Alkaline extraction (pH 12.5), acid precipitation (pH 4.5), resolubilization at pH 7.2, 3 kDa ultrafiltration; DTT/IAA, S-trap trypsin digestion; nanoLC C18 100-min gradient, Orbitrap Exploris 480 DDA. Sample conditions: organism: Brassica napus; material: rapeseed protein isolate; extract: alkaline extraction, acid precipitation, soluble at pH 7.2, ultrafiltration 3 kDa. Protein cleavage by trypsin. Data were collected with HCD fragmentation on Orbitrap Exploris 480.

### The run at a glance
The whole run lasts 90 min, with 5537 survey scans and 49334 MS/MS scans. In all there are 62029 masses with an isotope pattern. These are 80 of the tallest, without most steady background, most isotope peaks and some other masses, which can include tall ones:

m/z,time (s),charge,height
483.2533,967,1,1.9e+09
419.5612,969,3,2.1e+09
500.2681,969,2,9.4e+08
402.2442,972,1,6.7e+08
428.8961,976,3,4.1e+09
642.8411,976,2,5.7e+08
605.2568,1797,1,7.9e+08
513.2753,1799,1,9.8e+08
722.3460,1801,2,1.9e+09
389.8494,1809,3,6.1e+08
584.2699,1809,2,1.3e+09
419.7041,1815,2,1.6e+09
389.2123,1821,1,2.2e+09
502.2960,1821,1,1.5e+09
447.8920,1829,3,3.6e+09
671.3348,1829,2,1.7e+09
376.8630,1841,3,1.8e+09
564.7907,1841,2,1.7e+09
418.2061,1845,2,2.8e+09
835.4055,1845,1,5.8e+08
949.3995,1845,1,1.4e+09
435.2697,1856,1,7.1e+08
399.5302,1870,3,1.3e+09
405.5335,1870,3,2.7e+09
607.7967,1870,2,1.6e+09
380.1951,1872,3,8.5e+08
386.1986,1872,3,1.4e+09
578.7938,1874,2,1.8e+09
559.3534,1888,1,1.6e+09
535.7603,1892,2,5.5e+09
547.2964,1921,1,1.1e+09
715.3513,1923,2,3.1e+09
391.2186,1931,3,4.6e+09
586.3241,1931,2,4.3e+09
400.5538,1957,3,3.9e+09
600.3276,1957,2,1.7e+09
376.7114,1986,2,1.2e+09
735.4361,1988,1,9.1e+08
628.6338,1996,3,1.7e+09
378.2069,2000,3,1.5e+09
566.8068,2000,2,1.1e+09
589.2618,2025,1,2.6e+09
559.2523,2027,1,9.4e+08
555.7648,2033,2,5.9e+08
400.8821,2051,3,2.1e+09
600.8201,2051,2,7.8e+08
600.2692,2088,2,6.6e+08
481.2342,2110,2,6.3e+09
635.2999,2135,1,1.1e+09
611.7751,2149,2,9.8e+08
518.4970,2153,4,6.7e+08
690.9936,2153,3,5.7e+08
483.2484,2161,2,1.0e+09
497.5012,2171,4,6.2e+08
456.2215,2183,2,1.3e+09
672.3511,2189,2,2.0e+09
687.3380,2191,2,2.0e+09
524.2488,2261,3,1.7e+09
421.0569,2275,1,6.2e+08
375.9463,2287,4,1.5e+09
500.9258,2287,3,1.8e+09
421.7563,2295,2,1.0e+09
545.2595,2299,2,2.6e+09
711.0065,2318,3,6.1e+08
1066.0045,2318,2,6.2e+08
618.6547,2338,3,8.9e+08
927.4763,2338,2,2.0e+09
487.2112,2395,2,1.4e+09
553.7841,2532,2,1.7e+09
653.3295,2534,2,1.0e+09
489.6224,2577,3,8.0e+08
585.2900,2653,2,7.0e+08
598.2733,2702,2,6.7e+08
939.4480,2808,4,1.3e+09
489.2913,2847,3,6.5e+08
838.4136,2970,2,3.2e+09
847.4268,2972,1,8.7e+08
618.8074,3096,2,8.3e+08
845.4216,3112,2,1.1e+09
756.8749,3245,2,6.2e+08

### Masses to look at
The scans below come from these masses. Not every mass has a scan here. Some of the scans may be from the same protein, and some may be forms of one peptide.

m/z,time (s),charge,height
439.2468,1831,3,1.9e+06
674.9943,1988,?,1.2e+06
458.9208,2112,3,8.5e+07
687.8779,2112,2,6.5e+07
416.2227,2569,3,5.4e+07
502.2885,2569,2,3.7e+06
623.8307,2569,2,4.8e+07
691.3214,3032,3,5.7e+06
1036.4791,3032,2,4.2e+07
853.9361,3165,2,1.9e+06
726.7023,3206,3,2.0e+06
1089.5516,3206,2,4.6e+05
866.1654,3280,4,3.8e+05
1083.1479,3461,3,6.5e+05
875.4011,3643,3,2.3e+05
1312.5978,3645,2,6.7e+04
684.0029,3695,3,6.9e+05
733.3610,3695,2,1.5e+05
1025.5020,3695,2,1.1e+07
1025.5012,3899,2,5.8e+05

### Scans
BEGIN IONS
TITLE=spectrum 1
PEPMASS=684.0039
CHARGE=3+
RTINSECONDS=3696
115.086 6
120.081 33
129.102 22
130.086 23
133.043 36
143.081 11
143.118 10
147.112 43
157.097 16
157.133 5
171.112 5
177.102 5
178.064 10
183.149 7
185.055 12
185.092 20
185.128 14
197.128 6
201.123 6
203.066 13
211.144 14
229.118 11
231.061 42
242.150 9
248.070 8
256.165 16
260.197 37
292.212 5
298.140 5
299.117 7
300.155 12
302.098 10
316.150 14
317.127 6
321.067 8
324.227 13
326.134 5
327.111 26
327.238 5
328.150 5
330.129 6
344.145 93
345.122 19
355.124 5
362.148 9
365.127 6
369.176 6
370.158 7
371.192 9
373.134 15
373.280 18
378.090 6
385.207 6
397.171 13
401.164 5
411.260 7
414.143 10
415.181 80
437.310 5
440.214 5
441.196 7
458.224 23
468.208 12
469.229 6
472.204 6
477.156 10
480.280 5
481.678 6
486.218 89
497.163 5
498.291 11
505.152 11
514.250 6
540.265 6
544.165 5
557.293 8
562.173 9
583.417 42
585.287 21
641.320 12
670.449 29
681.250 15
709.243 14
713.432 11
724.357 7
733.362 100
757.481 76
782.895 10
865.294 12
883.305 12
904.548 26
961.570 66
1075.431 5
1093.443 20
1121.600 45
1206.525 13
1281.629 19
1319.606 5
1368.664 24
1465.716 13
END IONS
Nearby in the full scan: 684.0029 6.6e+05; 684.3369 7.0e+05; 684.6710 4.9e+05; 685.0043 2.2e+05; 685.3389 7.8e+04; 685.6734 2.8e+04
Fragment assignments: 147.112 (y1), 260.197 (y2), 373.280 (y3), 583.417 (y5), 292.212 (y5++), 670.449 (y6), 757.481 (y7), 904.548 (y8), 961.570 (y9), 1121.600 (y10), 1281.629 (y11), 641.320 (y11++), 1368.664 (y12), 1465.716 (y13), 733.362 (y13++), 782.895 (y14++), 231.061 (b2), 344.145 (b3), 415.181 (b4), 486.218 (b5), 585.287 (b6), 129.102 (y1-H2O), 130.086 (y1-NH3), 724.357 (y13-H2O++), 326.134 (b3-H2O), 397.171 (b4-H2O), 468.208 (b5-H2O), 203.066 (a2), 316.150 (a3), 458.224 (a5), 557.293 (a6), 115.086 (internal-AA-CO), 143.081 (internal-AA), 143.118 (internal-AV-CO), 157.097 (internal-PS-CO), 157.133 (internal-LA-CO), 171.112 (internal-AV), 183.149 (internal-PL-CO), 185.092 (internal-PS), 185.128 (internal-LA), 197.128 (internal-VP), 201.123 (internal-DL-CO), 211.144 (internal-PL), 229.118 (internal-DL), 242.150 (internal-AAV), 248.070 (internal-SC(cam)), 256.165 (internal-LAA), 300.155 (internal-DLA), 321.067 (internal-C(cam)C(cam)), 324.227 (internal-PLL), 327.111 (internal-PSC(cam)-H2O), 345.122 (internal-PSC(cam)), 365.127 (internal-C(cam)GF), 371.192 (internal-DLAA), 378.090 (internal-C(cam)C(cam)G), 385.207 (internal-SSPL), 411.260 (internal-SPLL), 437.310 (internal-PLLI), 505.152 (internal-PSC(cam)C(cam)), 562.173 (internal-PSC(cam)C(cam)G), 709.243 (internal-PSC(cam)C(cam)GF), 120.081 (immonium F), 133.043 (immonium C(cam))
Potential peptides:
#1 DDLAAVPSC(cam)C(cam)GFSSPLLIK (secure, 99%)

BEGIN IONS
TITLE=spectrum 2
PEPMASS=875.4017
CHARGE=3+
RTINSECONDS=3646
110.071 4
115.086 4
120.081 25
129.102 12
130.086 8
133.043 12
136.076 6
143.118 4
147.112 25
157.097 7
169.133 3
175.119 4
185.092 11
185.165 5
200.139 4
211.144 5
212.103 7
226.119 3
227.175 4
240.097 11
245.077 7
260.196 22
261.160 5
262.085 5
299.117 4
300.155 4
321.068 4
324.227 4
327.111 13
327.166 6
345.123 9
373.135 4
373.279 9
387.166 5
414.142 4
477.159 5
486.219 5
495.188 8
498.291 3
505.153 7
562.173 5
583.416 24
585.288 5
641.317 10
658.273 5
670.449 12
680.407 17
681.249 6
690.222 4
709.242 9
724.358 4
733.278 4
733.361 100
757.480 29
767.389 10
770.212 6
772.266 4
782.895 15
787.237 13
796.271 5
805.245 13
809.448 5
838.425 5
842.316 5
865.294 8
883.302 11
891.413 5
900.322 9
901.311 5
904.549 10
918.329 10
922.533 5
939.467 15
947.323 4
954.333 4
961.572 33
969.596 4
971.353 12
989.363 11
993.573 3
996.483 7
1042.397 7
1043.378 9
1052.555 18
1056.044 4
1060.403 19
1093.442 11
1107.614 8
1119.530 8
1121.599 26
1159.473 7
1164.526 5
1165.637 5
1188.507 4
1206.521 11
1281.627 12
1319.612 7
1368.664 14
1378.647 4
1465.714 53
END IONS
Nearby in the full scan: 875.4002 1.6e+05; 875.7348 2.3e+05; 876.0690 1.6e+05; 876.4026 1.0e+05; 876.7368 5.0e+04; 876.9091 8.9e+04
Relative to scan 1, the neutral mass is about 574.19 Da heavier. Shared peaks include scan 1's y9, y10, y11, y11++, y12, y13, y13++ and y14++. Moved by the same mass: scan 1's b2 to 805.245 (b7 here), b3 to 918.329 (b8 here), b4 to 989.363 (b9 here), b5 to 1060.403 (b10 here), b6 to 1159.473 (b11 here).
Fragment assignments: 147.112 (y1), 260.196 (y2), 373.279 (y3), 583.416 (y5), 670.449 (y6), 757.480 (y7), 904.549 (y8), 961.572 (y9), 1121.599 (y10), 1281.627 (y11), 641.317 (y11++), 1368.664 (y12), 1465.714 (y13), 733.361 (y13++), 782.895 (y14++), 690.222 (b6), 805.245 (b7), 918.329 (b8), 989.363 (b9), 1060.403 (b10), 1159.473 (b11), 129.102 (y1-H2O), 130.086 (y1-NH3), 724.358 (y13-H2O++), 787.237 (b7-H2O), 900.322 (b8-H2O), 901.311 (b8-NH3), 971.353 (b9-H2O), 1042.397 (b10-H2O), 1043.378 (b10-NH3), 157.097 (internal-PS-CO), 185.092 (internal-PS), 211.144 (internal-PL), 227.175 (internal-LL), 245.077 (internal-DE), 300.155 (internal-DLA), 321.068 (internal-C(cam)C(cam)), 324.227 (internal-PLL), 327.111 (internal-PSC(cam)-H2O), 345.123 (internal-PSC(cam)), 505.153 (internal-PSC(cam)C(cam)), 562.173 (internal-PSC(cam)C(cam)G), 709.242 (internal-PSC(cam)C(cam)GF), 120.081 (immonium F), 133.043 (immonium C(cam))
Potential peptides:
#1 ESDENDDLAAVPSC(cam)C(cam)GFSSPLLIK (secure, 99%)

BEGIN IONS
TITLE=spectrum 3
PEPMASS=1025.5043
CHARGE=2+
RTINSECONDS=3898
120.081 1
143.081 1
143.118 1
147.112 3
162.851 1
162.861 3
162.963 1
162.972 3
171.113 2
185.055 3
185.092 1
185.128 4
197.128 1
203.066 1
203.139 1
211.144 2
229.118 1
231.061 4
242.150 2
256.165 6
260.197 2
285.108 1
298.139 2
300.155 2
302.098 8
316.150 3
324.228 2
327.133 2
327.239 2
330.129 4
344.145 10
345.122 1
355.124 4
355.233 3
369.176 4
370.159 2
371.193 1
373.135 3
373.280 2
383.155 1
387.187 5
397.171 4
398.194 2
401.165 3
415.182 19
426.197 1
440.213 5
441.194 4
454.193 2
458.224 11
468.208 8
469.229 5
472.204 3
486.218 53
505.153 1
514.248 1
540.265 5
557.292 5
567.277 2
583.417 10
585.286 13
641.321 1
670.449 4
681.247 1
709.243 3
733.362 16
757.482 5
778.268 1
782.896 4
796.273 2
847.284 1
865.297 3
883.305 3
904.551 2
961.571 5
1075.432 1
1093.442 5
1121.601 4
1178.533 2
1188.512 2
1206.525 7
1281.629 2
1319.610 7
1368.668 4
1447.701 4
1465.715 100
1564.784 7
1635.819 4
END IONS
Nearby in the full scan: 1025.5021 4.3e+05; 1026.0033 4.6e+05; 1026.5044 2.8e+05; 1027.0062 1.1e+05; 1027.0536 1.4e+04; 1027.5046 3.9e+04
Same neutral mass as scan 1, in a different charge state, but 3 min later. The peaks in common include that scan's y9, y10, y11, y11++, y12, y13, y13++ and y14++.
Fragment assignments: 147.112 (y1), 260.197 (y2), 373.280 (y3), 583.417 (y5), 670.449 (y6), 757.482 (y7), 904.551 (y8), 961.571 (y9), 1121.601 (y10), 1281.629 (y11), 641.321 (y11++), 1368.668 (y12), 1465.715 (y13), 733.362 (y13++), 1564.784 (y14), 782.896 (y14++), 1635.819 (y15), 231.061 (b2), 344.145 (b3), 415.182 (b4), 486.218 (b5), 585.286 (b6), 1447.701 (y13-H2O), 397.171 (b4-H2O), 468.208 (b5-H2O), 567.277 (b6-H2O), 203.066 (a2), 316.150 (a3), 387.187 (a4), 458.224 (a5), 557.292 (a6), 143.081 (internal-AA), 143.118 (internal-AV-CO), 171.113 (internal-AV), 185.092 (internal-PS), 185.128 (internal-LA), 197.128 (internal-VP), 211.144 (internal-PL), 229.118 (internal-DL), 242.150 (internal-AAV), 256.165 (internal-LAA), 300.155 (internal-DLA), 324.228 (internal-PLL), 345.122 (internal-PSC(cam)), 355.233 (internal-LAAV), 371.193 (internal-DLAA), 505.153 (internal-PSC(cam)C(cam)), 709.243 (internal-PSC(cam)C(cam)GF), 120.081 (immonium F)
Potential peptides:
#1 DDLAAVPSC(cam)C(cam)GFSSPLLIK (secure, 99%)

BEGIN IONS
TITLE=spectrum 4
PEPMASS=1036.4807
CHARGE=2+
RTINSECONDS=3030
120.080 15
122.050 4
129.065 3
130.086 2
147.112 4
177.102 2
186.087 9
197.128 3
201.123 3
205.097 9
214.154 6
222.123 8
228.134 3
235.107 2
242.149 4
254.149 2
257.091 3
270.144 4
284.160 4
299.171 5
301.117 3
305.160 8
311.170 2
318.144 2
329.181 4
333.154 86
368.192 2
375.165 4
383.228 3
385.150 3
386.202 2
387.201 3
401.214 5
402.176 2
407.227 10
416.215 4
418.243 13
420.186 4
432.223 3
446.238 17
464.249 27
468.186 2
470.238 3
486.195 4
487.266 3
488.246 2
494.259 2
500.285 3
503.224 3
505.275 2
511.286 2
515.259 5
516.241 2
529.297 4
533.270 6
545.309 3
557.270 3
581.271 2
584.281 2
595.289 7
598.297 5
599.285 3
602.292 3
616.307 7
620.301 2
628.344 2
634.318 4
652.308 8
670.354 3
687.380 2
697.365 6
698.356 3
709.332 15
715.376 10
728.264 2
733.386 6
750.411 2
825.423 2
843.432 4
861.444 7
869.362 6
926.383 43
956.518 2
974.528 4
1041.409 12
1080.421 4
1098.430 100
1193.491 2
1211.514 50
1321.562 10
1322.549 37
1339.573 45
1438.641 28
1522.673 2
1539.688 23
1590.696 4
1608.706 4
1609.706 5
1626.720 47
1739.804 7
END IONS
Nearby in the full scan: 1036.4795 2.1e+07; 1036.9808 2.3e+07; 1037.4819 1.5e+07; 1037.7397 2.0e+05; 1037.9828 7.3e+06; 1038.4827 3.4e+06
Fragment assignments: 147.112 (y1), 407.227 (y3), 464.249 (y4), 595.289 (y5), 652.308 (y6), 709.332 (y7), 869.362 (y8), 926.383 (y9), 1041.409 (y10), 1098.430 (y11), 1211.514 (y12), 1339.573 (y13), 1438.641 (y14), 1539.688 (y15), 1626.720 (y16), 1739.804 (y17), 205.097 (b2), 333.154 (b3), 446.238 (b4), 533.270 (b5), 634.318 (b6), 733.386 (b7), 861.444 (b8), 974.528 (b9), 1608.706 (b16), 130.086 (y1-NH3), 1080.421 (y11-H2O), 1321.562 (y13-H2O), 1322.549 (y13-NH3), 1522.673 (y15-NH3), 1609.706 (y16-NH3), 515.259 (b5-H2O), 516.241 (b5-NH3), 616.307 (b6-H2O), 715.376 (b7-H2O), 843.432 (b8-H2O), 956.518 (b9-H2O), 1590.696 (b16-H2O), 177.102 (a2), 305.160 (a3), 418.243 (a4), 505.275 (a5), 186.087 (internal-GQ), 201.123 (internal-IS), 214.154 (internal-QI-CO), 228.134 (internal-VQ), 242.149 (internal-QI), 299.171 (internal-GQI), 311.170 (internal-QIS-H2O), 318.144 (internal-GPY), 329.181 (internal-QIS), 386.202 (internal-GQIS), 416.215 (internal-STVQ), 120.080 (immonium F)
Potential peptides:
#1 FGQISTVQIGDGC(cam)GGMGPYK (secure, 99%)

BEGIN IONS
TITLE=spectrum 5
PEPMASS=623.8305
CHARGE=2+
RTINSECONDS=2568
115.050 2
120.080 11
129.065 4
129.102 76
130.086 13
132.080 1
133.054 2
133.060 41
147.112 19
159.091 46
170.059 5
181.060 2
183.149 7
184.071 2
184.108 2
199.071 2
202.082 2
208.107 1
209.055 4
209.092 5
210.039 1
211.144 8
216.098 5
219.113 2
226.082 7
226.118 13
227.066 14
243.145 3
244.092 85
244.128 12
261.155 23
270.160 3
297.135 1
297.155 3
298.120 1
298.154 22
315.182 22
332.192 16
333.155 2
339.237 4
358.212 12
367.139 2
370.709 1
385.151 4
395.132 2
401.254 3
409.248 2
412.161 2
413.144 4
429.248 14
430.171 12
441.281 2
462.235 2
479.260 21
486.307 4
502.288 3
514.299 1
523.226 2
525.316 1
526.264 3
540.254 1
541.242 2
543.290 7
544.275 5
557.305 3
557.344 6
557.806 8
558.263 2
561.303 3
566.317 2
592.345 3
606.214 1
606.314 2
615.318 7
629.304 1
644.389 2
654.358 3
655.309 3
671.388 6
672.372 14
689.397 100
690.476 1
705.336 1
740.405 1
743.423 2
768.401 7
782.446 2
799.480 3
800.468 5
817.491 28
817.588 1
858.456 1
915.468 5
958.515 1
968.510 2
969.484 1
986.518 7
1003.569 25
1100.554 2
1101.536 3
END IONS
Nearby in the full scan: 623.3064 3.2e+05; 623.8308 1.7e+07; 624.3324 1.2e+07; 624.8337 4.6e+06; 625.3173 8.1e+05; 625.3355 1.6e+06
Fragment assignments: 147.112 (y1), 261.155 (y2), 332.192 (y3), 479.260 (y4), 592.345 (y5), 689.397 (y6), 817.491 (y7), 409.248 (y7++), 1003.569 (y8), 502.288 (y8++), 566.317 (y9++), 244.092 (b2), 430.171 (b3), 558.263 (b4), 768.401 (b6), 915.468 (b7), 1100.554 (b9), 129.102 (y1-H2O), 130.086 (y1-NH3), 243.145 (y2-H2O), 244.128 (y2-NH3), 462.235 (y4-NH3), 672.372 (y6-NH3), 800.468 (y7-NH3), 557.806 (y9-NH3++), 226.082 (b2-H2O), 227.066 (b2-NH3), 412.161 (b3-H2O), 413.144 (b3-NH3), 540.254 (b4-H2O), 541.242 (b4-NH3), 969.484 (b8-NH3), 216.098 (a2), 740.405 (a6), 615.318 (precursor-NH3++), 183.149 (internal-PI-CO), 211.144 (internal-PI), 219.113 (internal-FA), 315.182 (internal-WK), 333.155 (internal-FAN), 339.237 (internal-KPI), 358.212 (internal-PIF), 429.248 (internal-PIFA), 486.307 (internal-KPIF), 525.316 (internal-WKPI), 543.290 (internal-PIFAN), 120.080 (immonium F), 159.091 (immonium W)
Potential peptides:
#1 DQWKPIFANK (secure, 99%)

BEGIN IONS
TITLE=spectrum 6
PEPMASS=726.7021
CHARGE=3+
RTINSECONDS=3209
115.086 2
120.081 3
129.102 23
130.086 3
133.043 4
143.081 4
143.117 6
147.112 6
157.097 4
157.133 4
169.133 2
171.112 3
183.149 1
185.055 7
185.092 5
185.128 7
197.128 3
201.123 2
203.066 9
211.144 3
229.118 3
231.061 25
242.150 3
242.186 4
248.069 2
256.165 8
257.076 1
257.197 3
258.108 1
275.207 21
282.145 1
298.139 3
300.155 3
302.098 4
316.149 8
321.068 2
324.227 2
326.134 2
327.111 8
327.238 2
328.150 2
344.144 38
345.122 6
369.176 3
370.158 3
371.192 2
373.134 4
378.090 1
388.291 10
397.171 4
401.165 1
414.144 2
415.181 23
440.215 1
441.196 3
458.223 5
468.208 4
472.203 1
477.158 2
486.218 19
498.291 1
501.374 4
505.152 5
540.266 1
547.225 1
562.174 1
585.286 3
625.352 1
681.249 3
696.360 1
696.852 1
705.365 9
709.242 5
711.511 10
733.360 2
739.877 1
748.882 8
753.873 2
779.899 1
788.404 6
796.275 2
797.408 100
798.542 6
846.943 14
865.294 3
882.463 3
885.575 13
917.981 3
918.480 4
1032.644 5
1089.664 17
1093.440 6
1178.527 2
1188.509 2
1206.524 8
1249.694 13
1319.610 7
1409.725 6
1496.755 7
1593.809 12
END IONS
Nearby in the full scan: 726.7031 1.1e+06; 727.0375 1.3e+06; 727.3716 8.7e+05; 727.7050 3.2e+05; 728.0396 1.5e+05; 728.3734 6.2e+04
Against scan 3, the neutral mass is about 128.09 Da heavier. Recurring here: scan 3's b2, b3, b4, b5, b6 and y1. Moved by the same mass: scan 3's y2 to 388.291 (y3 here), y3 to 501.374 (y4 here), y5 to 711.511 (y6 here), y6 to 798.542 (y7 here), y7 to 885.575 (y8 here).
Fragment assignments: 147.112 (y1), 275.207 (y2), 388.291 (y3), 501.374 (y4), 711.511 (y6), 798.542 (y7), 885.575 (y8), 1032.644 (y9), 1089.664 (y10), 1249.694 (y11), 625.352 (y11++), 1409.725 (y12), 705.365 (y12++), 1496.755 (y13), 748.882 (y13++), 1593.809 (y14), 797.408 (y14++), 846.943 (y15++), 882.463 (y16++), 917.981 (y17++), 231.061 (b2), 344.144 (b3), 415.181 (b4), 486.218 (b5), 585.286 (b6), 129.102 (y1-H2O), 130.086 (y1-NH3), 257.197 (y2-H2O), 696.360 (y12-H2O++), 696.852 (y12-NH3++), 739.877 (y13-H2O++), 788.404 (y14-H2O++), 326.134 (b3-H2O), 397.171 (b4-H2O), 468.208 (b5-H2O), 203.066 (a2), 316.149 (a3), 458.223 (a5), 115.086 (internal-AA-CO), 143.081 (internal-AA), 143.117 (internal-AV-CO), 157.097 (internal-PS-CO), 157.133 (internal-LA-CO), 169.133 (internal-VP-CO), 171.112 (internal-AV), 183.149 (internal-PL-CO), 185.092 (internal-PS), 185.128 (internal-LA), 197.128 (internal-VP), 201.123 (internal-DL-CO), 211.144 (internal-PL), 229.118 (internal-DL), 242.150 (internal-AAV), 242.186 (internal-IK), 248.069 (internal-SC(cam)), 256.165 (internal-LAA), 300.155 (internal-DLA), 321.068 (internal-C(cam)C(cam)), 324.227 (internal-PLL), 327.111 (internal-PSC(cam)-H2O), 345.122 (internal-PSC(cam)), 371.192 (internal-DLAA), 378.090 (internal-C(cam)C(cam)G), 505.152 (internal-PSC(cam)C(cam)), 562.174 (internal-PSC(cam)C(cam)G), 709.242 (internal-PSC(cam)C(cam)GF), 120.081 (immonium F), 133.043 (immonium C(cam)), 918.480 (y17++ isotope)
Potential peptides:
#1 DDLAAVPSC(cam)C(cam)GFSSPLLIKK (secure, 99%)

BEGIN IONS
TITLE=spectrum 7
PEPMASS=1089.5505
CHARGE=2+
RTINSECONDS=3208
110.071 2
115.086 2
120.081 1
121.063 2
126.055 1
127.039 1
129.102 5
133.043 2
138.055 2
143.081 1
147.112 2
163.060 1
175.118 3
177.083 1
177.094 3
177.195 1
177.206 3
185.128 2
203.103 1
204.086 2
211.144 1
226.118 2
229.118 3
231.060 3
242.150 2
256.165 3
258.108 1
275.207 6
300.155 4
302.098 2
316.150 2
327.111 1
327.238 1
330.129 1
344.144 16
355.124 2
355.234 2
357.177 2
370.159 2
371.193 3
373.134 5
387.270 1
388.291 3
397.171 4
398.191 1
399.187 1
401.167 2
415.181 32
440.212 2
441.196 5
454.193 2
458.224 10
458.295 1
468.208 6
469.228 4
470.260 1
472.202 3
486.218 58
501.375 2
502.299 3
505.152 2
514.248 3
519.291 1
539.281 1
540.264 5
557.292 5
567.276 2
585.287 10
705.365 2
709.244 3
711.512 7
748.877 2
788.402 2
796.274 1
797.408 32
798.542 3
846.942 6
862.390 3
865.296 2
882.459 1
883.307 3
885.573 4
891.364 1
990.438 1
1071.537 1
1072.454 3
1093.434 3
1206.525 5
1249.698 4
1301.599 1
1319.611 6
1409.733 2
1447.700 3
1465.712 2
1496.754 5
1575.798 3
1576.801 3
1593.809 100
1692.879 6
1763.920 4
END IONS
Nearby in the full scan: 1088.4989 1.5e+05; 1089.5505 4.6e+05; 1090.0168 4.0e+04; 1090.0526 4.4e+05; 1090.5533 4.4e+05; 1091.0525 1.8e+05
The same neutral mass as scan 6, in a different charge state and at about the same time. The peaks in common include scan 6's y12, y12++, y13, y13++, y14, y14++, y15++ and y16++.
Fragment assignments: 147.112 (y1), 275.207 (y2), 388.291 (y3), 501.375 (y4), 711.512 (y6), 798.542 (y7), 885.573 (y8), 1249.698 (y11), 1409.733 (y12), 705.365 (y12++), 1496.754 (y13), 748.877 (y13++), 1593.809 (y14), 797.408 (y14++), 1692.879 (y15), 846.942 (y15++), 1763.920 (y16), 882.459 (y16++), 231.060 (b2), 344.144 (b3), 415.181 (b4), 486.218 (b5), 585.287 (b6), 129.102 (y1-H2O), 1575.798 (y14-H2O), 788.402 (y14-H2O++), 397.171 (b4-H2O), 468.208 (b5-H2O), 567.276 (b6-H2O), 316.150 (a3), 458.224 (a5), 557.292 (a6), 115.086 (internal-AA-CO), 143.081 (internal-AA), 185.128 (internal-LA), 211.144 (internal-PL), 229.118 (internal-DL), 242.150 (internal-AAV), 256.165 (internal-LAA), 300.155 (internal-DLA), 355.234 (internal-LAAV), 371.193 (internal-DLAA), 505.152 (internal-PSC(cam)C(cam)), 709.244 (internal-PSC(cam)C(cam)GF), 120.081 (immonium F), 133.043 (immonium C(cam)), 1576.801 (y14-H2O isotope)
Potential peptides:
#1 DDLAAVPSC(cam)C(cam)GFSSPLLIKK (secure, 99%)

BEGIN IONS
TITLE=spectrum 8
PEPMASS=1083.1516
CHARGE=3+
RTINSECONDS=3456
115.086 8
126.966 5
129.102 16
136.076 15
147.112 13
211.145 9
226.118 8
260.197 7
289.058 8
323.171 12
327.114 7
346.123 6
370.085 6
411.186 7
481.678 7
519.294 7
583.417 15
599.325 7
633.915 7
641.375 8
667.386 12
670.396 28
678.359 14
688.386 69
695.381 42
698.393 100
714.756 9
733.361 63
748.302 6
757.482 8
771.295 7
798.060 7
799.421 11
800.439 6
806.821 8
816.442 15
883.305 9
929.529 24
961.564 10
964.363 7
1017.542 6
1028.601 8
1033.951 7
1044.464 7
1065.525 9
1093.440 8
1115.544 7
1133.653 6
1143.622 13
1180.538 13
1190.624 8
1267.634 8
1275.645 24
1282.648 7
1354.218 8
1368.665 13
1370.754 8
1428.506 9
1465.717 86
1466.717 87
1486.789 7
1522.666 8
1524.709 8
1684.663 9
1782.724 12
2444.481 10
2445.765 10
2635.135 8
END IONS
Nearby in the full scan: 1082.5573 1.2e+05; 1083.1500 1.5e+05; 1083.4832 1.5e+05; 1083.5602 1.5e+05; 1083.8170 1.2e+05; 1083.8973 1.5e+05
Compared with scan 2, the neutral mass is about 623.25 Da heavier. The peaks in common include scan 2's y1, y2, y5, y7, y9, y12, y13 and y13++. Shifted by that mass: scan 2's b7 to 1428.506 (b12 here), b11 to 1782.724 (b16 here).
Fragment assignments: 147.112 (y1), 260.197 (y2), 583.417 (y5), 757.482 (y7), 961.564 (y9), 1368.665 (y12), 1465.717 (y13), 733.361 (y13++), 1428.506 (b12), 714.756 (b12++), 771.295 (b13++), 806.821 (b14++), 1782.724 (b16), 129.102 (y1-H2O), 346.123 (internal-TDE), 136.076 (immonium Y), 1466.717 (y13 isotope)
Potential peptides:
#1 YDKTDESDEN(deam)DDLAAVPSC(cam)C(cam)GFSSPLLIK (favoured, 75%)

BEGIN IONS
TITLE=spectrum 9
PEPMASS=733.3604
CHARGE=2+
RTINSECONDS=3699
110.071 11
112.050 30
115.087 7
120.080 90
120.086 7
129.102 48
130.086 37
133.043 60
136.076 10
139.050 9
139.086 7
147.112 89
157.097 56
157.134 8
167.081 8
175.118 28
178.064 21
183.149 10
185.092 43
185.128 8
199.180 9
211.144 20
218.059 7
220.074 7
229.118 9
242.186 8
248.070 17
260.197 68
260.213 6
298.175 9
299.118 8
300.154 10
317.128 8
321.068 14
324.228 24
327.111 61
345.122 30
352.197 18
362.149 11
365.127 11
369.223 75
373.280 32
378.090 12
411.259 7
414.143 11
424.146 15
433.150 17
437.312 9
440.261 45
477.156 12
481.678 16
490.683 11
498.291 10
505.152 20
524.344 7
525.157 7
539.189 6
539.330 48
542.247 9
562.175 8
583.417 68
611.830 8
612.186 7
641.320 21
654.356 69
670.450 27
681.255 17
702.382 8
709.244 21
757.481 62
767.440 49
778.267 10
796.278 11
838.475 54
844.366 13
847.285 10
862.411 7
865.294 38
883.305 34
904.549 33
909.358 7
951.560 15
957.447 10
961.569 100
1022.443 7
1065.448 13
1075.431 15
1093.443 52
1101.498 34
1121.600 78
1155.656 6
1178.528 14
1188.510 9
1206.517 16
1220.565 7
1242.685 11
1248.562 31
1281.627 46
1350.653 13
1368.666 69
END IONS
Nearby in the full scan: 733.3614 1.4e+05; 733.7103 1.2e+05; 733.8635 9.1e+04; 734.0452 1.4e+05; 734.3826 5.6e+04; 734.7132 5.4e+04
Against scan 1, this peptide measures about 584.28 Da lighter. The two peak together, so the shorter may have broken off the longer in the ion source. Recurring here: that scan's y6, y7, y8, y9, y10, y11, y11++ and y12.
Fragment assignments: 147.112 (y1), 260.197 (y2), 373.280 (y3), 583.417 (y5), 670.450 (y6), 757.481 (y7), 904.549 (y8), 961.569 (y9), 1121.600 (y10), 1281.627 (y11), 641.320 (y11++), 1368.666 (y12), 185.092 (b2), 345.122 (b3), 505.152 (b4), 562.175 (b5), 709.244 (b6), 796.278 (b7), 883.305 (b8), 1093.443 (b10), 1206.517 (b11), 129.102 (y1-H2O), 130.086 (y1-NH3), 242.186 (y2-H2O), 1350.653 (y12-H2O), 167.081 (b2-H2O), 327.111 (b3-H2O), 778.267 (b7-H2O), 865.294 (b8-H2O), 1075.431 (b10-H2O), 1188.510 (b11-H2O), 157.097 (a2), 317.128 (a3), 477.156 (a4), 1065.448 (a10), 1178.528 (a11), 183.149 (internal-PL-CO), 211.144 (internal-PL), 218.059 (internal-C(cam)G), 220.074 (internal-SC(cam)-CO), 248.070 (internal-SC(cam)), 298.175 (internal-SPL), 321.068 (internal-C(cam)C(cam)), 324.228 (internal-PLL), 365.127 (internal-C(cam)GF), 378.090 (internal-C(cam)C(cam)G), 411.259 (internal-SPLL), 437.312 (internal-PLLI), 525.157 (internal-C(cam)C(cam)GF), 120.080 (immonium F), 133.043 (immonium C(cam))
Potential peptides:
#1 PSC(cam)C(cam)GFSSPLLIK (secure, 99%)

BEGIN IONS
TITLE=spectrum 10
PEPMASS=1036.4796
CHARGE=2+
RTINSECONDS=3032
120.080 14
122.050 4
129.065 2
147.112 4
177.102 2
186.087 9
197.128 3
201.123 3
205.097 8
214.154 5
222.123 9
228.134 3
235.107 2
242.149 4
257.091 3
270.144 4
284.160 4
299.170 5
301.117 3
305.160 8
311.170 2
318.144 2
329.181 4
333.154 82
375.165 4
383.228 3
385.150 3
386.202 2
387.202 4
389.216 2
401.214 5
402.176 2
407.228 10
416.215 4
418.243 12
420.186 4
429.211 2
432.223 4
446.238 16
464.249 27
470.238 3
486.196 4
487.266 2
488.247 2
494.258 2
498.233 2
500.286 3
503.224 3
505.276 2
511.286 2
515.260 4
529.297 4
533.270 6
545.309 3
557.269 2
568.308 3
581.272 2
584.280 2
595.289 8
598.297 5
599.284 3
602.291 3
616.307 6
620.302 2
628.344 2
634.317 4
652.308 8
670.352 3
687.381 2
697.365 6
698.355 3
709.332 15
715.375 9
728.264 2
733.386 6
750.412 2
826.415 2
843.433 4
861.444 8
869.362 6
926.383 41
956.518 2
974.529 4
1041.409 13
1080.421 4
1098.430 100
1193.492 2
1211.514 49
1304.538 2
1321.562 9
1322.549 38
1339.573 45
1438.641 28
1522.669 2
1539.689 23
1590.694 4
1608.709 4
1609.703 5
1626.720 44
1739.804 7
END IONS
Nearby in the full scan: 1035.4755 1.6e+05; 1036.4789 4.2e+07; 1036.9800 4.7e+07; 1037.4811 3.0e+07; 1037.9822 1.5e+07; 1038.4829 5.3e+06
Same precursor as scan 4 and at about the same time. Shared peaks include that scan's y10, y11, y12, y13, y14, y15, y16 and y17.
Fragment assignments: 147.112 (y1), 407.228 (y3), 464.249 (y4), 595.289 (y5), 652.308 (y6), 709.332 (y7), 869.362 (y8), 926.383 (y9), 1041.409 (y10), 1098.430 (y11), 1211.514 (y12), 1339.573 (y13), 1438.641 (y14), 1539.689 (y15), 1626.720 (y16), 1739.804 (y17), 205.097 (b2), 333.154 (b3), 446.238 (b4), 533.270 (b5), 634.317 (b6), 733.386 (b7), 861.444 (b8), 974.529 (b9), 1608.709 (b16), 389.216 (y3-H2O), 1080.421 (y11-H2O), 1321.562 (y13-H2O), 1322.549 (y13-NH3), 1522.669 (y15-NH3), 1609.703 (y16-NH3), 429.211 (b4-NH3), 515.260 (b5-H2O), 616.307 (b6-H2O), 715.375 (b7-H2O), 843.433 (b8-H2O), 956.518 (b9-H2O), 1590.694 (b16-H2O), 177.102 (a2), 305.160 (a3), 418.243 (a4), 505.276 (a5), 186.087 (internal-GQ), 201.123 (internal-IS), 214.154 (internal-QI-CO), 228.134 (internal-VQ), 242.149 (internal-QI), 299.170 (internal-GQI), 311.170 (internal-QIS-H2O), 318.144 (internal-GPY), 329.181 (internal-QIS), 386.202 (internal-GQIS), 416.215 (internal-STVQ), 120.080 (immonium F)
Potential peptides:
#1 FGQISTVQIGDGC(cam)GGMGPYK (secure, 99%)

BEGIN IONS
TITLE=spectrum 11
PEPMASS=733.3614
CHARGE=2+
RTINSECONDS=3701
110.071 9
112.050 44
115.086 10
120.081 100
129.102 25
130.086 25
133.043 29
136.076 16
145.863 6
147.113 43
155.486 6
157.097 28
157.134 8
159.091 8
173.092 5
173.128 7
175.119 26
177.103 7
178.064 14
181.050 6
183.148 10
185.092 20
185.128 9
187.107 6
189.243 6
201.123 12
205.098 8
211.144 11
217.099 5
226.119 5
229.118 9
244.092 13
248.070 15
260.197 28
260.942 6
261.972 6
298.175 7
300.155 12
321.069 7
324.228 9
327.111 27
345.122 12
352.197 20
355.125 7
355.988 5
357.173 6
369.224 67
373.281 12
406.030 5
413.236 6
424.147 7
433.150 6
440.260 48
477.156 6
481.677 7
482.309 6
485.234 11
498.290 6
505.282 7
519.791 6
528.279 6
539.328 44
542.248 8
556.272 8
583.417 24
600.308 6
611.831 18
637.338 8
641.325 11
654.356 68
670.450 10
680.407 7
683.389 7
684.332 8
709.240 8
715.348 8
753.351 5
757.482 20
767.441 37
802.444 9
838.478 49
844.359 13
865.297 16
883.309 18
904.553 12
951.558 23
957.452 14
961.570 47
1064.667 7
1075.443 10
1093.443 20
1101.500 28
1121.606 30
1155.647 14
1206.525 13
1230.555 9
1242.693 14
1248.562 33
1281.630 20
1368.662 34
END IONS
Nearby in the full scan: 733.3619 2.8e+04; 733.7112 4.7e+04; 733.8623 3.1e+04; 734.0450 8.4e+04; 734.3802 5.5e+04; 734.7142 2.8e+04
Same precursor as scan 9 and at about the same time. Shared peaks include that scan's y6, y7, y8, y9, y10, y11, y11++ and y12.
Fragment assignments: 147.113 (y1), 260.197 (y2), 373.281 (y3), 583.417 (y5), 670.450 (y6), 757.482 (y7), 904.553 (y8), 961.570 (y9), 1121.606 (y10), 1281.630 (y11), 641.325 (y11++), 1368.662 (y12), 185.092 (b2), 345.122 (b3), 709.240 (b6), 883.309 (b8), 1093.443 (b10), 1206.525 (b11), 129.102 (y1-H2O), 130.086 (y1-NH3), 327.111 (b3-H2O), 865.297 (b8-H2O), 1075.443 (b10-H2O), 157.097 (a2), 298.175 (internal-SPL), 324.228 (internal-PLL), 120.081 (immonium F), 133.043 (immonium C(cam))
Potential peptides:
#1 PSC(cam)C(cam)GFSSPLLIK (secure, 99%)

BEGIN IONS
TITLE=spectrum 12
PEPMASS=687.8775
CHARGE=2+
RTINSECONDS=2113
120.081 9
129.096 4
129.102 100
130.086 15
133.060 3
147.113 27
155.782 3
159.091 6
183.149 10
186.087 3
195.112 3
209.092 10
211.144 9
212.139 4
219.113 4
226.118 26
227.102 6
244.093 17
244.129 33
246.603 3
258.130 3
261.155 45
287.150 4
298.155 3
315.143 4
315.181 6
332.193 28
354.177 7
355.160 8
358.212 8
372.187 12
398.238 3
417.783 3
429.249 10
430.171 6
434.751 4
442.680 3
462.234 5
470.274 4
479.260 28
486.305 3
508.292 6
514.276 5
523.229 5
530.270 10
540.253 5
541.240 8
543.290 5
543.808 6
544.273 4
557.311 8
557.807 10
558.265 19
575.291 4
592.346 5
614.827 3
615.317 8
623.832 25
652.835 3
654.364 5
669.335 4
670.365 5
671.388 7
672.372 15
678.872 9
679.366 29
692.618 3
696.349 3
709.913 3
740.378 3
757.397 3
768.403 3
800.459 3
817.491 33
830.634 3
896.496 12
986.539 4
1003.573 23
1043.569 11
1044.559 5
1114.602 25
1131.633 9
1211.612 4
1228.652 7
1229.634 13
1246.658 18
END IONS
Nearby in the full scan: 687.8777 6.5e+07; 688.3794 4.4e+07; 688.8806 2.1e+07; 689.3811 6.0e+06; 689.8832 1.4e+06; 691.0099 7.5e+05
Against scan 5, this peptide measures about 128.09 Da heavier. Recurring here: scan 5's y1, y2, y3, y4, y5, y7 and y8. Moved by the same mass: scan 5's b2 to 372.187 (b3 here), b3 to 558.265 (b4 here), b6 to 896.496 (b7 here), b7 to 1043.569 (b8 here), b9 to 1228.652 (b10 here).
Fragment assignments: 147.113 (y1), 261.155 (y2), 332.193 (y3), 479.260 (y4), 592.346 (y5), 817.491 (y7), 1003.573 (y8), 1131.633 (y9), 1246.658 (y10), 623.832 (y10++), 244.129 (b2), 372.187 (b3), 558.265 (b4), 896.496 (b7), 1043.569 (b8), 1114.602 (b9), 557.807 (b9++), 1228.652 (b10), 614.827 (b10++), 129.102 (y1-H2O), 130.086 (y1-NH3), 462.234 (y4-NH3), 672.372 (y6-NH3), 800.459 (y7-NH3), 986.539 (y8-NH3), 1229.634 (y10-NH3), 615.317 (y10-NH3++), 226.118 (b2-H2O), 227.102 (b2-NH3), 354.177 (b3-H2O), 355.160 (b3-NH3), 540.253 (b4-H2O), 541.240 (b4-NH3), 669.335 (b5-NH3), 1211.612 (b10-NH3), 530.270 (a4), 678.872 (precursor-H2O++), 679.366 (precursor-NH3++), 183.149 (internal-PI-CO), 186.087 (internal-AN), 211.144 (internal-PI), 219.113 (internal-FA), 244.093 (internal-DQ), 287.150 (internal-QW-CO), 315.143 (internal-QW), 315.181 (internal-WK), 358.212 (internal-PIF), 429.249 (internal-PIFA), 430.171 (internal-DQW), 486.305 (internal-KPIF), 543.290 (internal-PIFAN), 120.081 (immonium F), 159.091 (immonium W)
Potential peptides:
#1 KDQWKPIFANK (secure, 99%)

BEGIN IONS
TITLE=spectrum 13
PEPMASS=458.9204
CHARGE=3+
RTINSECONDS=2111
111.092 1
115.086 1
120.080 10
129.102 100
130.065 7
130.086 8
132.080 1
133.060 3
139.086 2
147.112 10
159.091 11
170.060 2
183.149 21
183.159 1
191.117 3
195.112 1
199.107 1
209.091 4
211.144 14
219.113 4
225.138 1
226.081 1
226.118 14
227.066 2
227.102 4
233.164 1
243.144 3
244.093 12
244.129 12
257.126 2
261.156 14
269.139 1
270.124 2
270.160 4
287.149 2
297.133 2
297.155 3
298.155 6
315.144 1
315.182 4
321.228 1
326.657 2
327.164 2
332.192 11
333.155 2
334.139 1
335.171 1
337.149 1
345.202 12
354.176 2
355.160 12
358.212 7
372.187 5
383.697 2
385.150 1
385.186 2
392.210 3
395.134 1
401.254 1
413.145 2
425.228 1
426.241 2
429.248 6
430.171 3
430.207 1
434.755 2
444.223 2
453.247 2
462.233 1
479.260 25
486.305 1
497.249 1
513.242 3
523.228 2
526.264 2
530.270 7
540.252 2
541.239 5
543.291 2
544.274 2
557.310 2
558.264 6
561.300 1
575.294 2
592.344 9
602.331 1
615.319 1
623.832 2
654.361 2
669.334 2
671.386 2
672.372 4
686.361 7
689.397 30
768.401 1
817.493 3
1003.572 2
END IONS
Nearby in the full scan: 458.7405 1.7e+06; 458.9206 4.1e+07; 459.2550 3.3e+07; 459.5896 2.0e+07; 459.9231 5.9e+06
The same neutral mass as scan 12, in a different charge state and at about the same time. Shared peaks include that scan's y1, y2, y3, y4, y5, y7, y8 and y10++.
Fragment assignments: 147.112 (y1), 261.156 (y2), 332.192 (y3), 479.260 (y4), 592.344 (y5), 689.397 (y6), 345.202 (y6++), 817.493 (y7), 1003.572 (y8), 623.832 (y10++), 244.129 (b2), 372.187 (b3), 558.264 (b4), 686.361 (b5), 392.210 (b6++), 129.102 (y1-H2O), 130.086 (y1-NH3), 243.144 (y2-H2O), 462.233 (y4-NH3), 672.372 (y6-NH3), 615.319 (y10-NH3++), 226.118 (b2-H2O), 227.102 (b2-NH3), 354.176 (b3-H2O), 355.160 (b3-NH3), 540.252 (b4-H2O), 541.239 (b4-NH3), 669.334 (b5-NH3), 335.171 (b5-NH3++), 383.697 (b6-NH3++), 530.270 (a4), 453.247 (precursor-NH3+++), 183.149 (internal-PI-CO), 191.117 (internal-FA-CO), 211.144 (internal-PI), 219.113 (internal-FA), 244.093 (internal-DQ), 287.149 (internal-QW-CO), 315.144 (internal-QW), 315.182 (internal-WK), 333.155 (internal-FAN), 358.212 (internal-PIF), 429.248 (internal-PIFA), 430.171 (internal-DQW), 486.305 (internal-KPIF), 543.291 (internal-PIFAN), 120.080 (immonium F), 159.091 (immonium W)
Potential peptides:
#1 KDQWKPIFANK (secure, 99%)

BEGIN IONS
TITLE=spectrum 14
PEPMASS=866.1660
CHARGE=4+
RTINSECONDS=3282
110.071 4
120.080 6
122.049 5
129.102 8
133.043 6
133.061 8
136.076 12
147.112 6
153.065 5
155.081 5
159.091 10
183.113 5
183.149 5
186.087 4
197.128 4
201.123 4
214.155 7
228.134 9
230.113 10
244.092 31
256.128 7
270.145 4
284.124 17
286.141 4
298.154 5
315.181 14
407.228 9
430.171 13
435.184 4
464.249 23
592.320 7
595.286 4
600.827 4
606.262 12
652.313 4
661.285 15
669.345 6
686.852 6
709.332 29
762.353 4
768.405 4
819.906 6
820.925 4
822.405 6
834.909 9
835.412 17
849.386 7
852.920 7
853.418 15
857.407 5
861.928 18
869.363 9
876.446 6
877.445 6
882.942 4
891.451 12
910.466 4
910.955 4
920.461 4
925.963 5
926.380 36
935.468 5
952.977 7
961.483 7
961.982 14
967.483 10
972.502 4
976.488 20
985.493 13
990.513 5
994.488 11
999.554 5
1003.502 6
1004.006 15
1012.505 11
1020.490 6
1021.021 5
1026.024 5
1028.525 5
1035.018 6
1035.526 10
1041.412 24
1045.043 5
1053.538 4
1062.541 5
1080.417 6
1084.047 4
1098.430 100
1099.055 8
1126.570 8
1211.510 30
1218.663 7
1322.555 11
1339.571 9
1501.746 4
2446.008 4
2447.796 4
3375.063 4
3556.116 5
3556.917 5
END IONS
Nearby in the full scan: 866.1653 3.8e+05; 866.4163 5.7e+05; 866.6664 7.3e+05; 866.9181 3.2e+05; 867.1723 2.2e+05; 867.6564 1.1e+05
Against scan 4, the neutral mass is about 1389.69 Da heavier. The peaks in common include scan 4's y6, y7, y8, y9, y10, y11, y12 and y13.
Fragment assignments: 147.112 (y1), 407.228 (y3), 464.249 (y4), 595.286 (y5), 652.313 (y6), 709.332 (y7), 869.363 (y8), 435.184 (y8++), 926.380 (y9), 1041.412 (y10), 1098.430 (y11), 1211.510 (y12), 606.262 (y12++), 1339.571 (y13), 244.092 (b2), 430.171 (b3), 768.405 (b6), 861.928 (b13++), 961.982 (b15++), 1012.505 (b16++), 129.102 (y1-H2O), 1080.417 (y11-H2O), 1322.555 (y13-NH3), 661.285 (y13-H2O++), 686.852 (b10-H2O++), 852.920 (b13-H2O++), 853.418 (b13-NH3++), 952.977 (b15-H2O++), 1003.502 (b16-H2O++), 1004.006 (b16-NH3++), 1053.538 (b17-NH3++), 155.081 (internal-GP), 183.113 (internal-IS-H2O), 186.087 (internal-AN), 201.123 (internal-IS), 228.134 (internal-VQ), 286.141 (internal-IGD), 315.181 (internal-WK), 120.080 (immonium F), 133.043 (immonium C(cam)), 136.076 (immonium Y), 159.091 (immonium W)
Potential peptides:
#1 DQWKPIFANK(hex)FGQISTVQIGDGC(cam)GGMGPYK (uncertain, 60%)
#2 DQWK(hex)PIFANKFGQISTVQIGDGC(cam)GGMGPYK (outside chance, 25%)
The site of the modification is ambiguous.

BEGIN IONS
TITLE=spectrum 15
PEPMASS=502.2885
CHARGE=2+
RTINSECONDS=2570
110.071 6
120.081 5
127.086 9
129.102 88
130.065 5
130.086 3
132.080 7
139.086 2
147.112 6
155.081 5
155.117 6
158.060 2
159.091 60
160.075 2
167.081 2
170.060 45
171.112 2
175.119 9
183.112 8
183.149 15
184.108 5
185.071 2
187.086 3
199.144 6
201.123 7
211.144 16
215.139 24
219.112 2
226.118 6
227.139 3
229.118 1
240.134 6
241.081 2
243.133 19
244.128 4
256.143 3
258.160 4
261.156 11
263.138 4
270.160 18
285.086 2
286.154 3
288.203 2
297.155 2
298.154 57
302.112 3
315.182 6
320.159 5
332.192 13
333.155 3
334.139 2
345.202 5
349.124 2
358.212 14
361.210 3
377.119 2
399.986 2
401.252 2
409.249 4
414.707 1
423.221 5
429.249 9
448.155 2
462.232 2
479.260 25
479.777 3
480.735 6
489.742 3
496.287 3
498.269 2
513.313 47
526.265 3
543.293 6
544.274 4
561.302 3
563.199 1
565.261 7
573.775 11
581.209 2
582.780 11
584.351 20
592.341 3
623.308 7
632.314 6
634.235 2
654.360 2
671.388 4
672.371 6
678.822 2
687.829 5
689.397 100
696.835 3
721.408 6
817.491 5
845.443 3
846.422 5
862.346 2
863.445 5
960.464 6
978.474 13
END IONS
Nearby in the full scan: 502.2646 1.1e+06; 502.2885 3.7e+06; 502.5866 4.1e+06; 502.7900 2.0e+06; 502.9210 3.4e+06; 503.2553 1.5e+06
Against scan 5, this peptide measures about 243.08 Da lighter. The two peak together, so the shorter may have broken off the longer in the ion source. Recurring here: that scan's y1, y2, y3, y4, y5, y6, y7 and y7++. Moved by the same mass: that scan's b4 to 315.182 (b2 here).
Fragment assignments: 147.112 (y1), 261.156 (y2), 332.192 (y3), 479.260 (y4), 240.134 (y4++), 592.341 (y5), 689.397 (y6), 345.202 (y6++), 817.491 (y7), 409.249 (y7++), 315.182 (b2), 129.102 (y1-H2O), 130.086 (y1-NH3), 244.128 (y2-NH3), 462.232 (y4-NH3), 672.371 (y6-NH3), 298.154 (b2-NH3), 333.155 (internal-FAN), 358.212 (internal-PIF), 429.249 (internal-PIFA), 543.293 (internal-PIFAN), 120.081 (immonium F), 159.091 (immonium W)
Potential peptides:
#1 WKPIFANK (secure, 99%)

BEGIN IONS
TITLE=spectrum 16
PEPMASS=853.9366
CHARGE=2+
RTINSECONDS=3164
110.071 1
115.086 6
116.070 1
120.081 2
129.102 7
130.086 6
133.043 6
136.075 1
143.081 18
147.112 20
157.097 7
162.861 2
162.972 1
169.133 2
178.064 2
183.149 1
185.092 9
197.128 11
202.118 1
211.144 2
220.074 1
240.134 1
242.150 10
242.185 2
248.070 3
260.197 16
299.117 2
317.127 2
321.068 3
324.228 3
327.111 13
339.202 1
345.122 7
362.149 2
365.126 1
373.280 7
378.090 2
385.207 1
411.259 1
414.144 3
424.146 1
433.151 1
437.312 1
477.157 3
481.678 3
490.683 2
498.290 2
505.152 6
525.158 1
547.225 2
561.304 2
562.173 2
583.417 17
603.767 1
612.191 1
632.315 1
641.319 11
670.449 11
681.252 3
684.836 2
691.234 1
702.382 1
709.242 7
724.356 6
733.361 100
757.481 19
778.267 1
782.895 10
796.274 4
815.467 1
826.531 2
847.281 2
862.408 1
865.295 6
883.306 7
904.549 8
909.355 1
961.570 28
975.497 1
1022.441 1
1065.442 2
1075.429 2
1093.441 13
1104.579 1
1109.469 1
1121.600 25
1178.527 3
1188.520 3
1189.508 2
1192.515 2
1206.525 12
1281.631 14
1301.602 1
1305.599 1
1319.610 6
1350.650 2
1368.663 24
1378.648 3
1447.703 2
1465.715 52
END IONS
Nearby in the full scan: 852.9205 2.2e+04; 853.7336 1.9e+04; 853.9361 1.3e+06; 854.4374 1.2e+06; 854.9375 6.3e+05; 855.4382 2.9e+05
Against scan 11, this peptide measures about 241.15 Da heavier. The peaks in common include scan 11's y6, y7, y8, y9, y10, y11, y11++ and y12.
Fragment assignments: 147.112 (y1), 260.197 (y2), 373.280 (y3), 583.417 (y5), 670.449 (y6), 757.481 (y7), 904.549 (y8), 961.570 (y9), 1121.600 (y10), 561.304 (y10++), 1281.631 (y11), 641.319 (y11++), 1368.663 (y12), 684.836 (y12++), 1465.715 (y13), 733.361 (y13++), 782.895 (y14++), 143.081 (b2), 242.150 (b3), 339.202 (b4), 129.102 (y1-H2O), 130.086 (y1-NH3), 242.185 (y2-H2O), 1104.579 (y10-NH3), 632.315 (y11-H2O++), 1350.650 (y12-H2O), 1447.703 (y13-H2O), 724.356 (y13-H2O++), 115.086 (a2), 157.097 (internal-PS-CO), 169.133 (internal-VP-CO), 183.149 (internal-PL-CO), 185.092 (internal-PS), 197.128 (internal-VP), 211.144 (internal-PL), 220.074 (internal-SC(cam)-CO), 248.070 (internal-SC(cam)), 321.068 (internal-C(cam)C(cam)), 324.228 (internal-PLL), 327.111 (internal-PSC(cam)-H2O), 345.122 (internal-PSC(cam)), 365.126 (internal-C(cam)GF), 378.090 (internal-C(cam)C(cam)G), 385.207 (internal-SSPL), 411.259 (internal-SPLL), 437.312 (internal-PLLI), 505.152 (internal-PSC(cam)C(cam)), 525.158 (internal-C(cam)C(cam)GF), 562.173 (internal-PSC(cam)C(cam)G), 709.242 (internal-PSC(cam)C(cam)GF), 120.081 (immonium F), 133.043 (immonium C(cam))
Potential peptides:
#1 AAVPSC(cam)C(cam)GFSSPLLIK (secure, 99%)

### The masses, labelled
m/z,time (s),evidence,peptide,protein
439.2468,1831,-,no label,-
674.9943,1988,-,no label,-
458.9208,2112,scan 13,KDQWKPIFANK,hypothetical protein (A0A078HF78)
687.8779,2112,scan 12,KDQWKPIFANK,hypothetical protein (A0A078HF78)
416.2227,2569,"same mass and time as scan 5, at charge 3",DQWKPIFANK,hypothetical protein (A0A078HF78)
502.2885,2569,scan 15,WKPIFANK,hypothetical protein (A0A078HF78)
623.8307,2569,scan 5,DQWKPIFANK,hypothetical protein (A0A078HF78)
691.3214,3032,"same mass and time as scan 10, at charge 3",FGQISTVQIGDGC(cam)GGMGPYK,hypothetical protein (A0A078HF78)
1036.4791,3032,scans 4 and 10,FGQISTVQIGDGC(cam)GGMGPYK,hypothetical protein (A0A078HF78)
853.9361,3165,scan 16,AAVPSC(cam)C(cam)GFSSPLLIK,hypothetical protein (A0A078HF78)
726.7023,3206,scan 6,DDLAAVPSC(cam)C(cam)GFSSPLLIKK,hypothetical protein (A0A078HF78)
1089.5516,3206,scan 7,DDLAAVPSC(cam)C(cam)GFSSPLLIKK,hypothetical protein (A0A078HF78)
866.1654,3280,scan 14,DQWKPIFANK(hex)FGQISTVQIGDGC(cam)GGMGPYK (site uncertain),hypothetical protein (A0A078HF78)
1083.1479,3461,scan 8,YDKTDESDEN(deam)DDLAAVPSC(cam)C(cam)GFSSPLLIK (uncertain),"hypothetical protein (A0A078HF78), if the peptide is right"
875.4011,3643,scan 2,ESDENDDLAAVPSC(cam)C(cam)GFSSPLLIK,hypothetical protein (A0A078HF78)
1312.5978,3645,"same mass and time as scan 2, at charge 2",ESDENDDLAAVPSC(cam)C(cam)GFSSPLLIK,hypothetical protein (A0A078HF78)
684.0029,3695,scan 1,DDLAAVPSC(cam)C(cam)GFSSPLLIK,hypothetical protein (A0A078HF78)
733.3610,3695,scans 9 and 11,PSC(cam)C(cam)GFSSPLLIK,hypothetical protein (A0A078HF78)
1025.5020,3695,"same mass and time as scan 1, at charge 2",DDLAAVPSC(cam)C(cam)GFSSPLLIK,hypothetical protein (A0A078HF78)
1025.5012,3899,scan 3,DDLAAVPSC(cam)C(cam)GFSSPLLIK,hypothetical protein (A0A078HF78)

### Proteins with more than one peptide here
- Scans 1, 2, 3, 4, 5, 6, 7, 9, 10, 11, 12, 13, 14, 15 and 16: 10 peptides of hypothetical protein (BnaC03g61870D, A0A078HF78). These scans cover residues 37-91 of its 577 residues. Scan 8 may belong here too.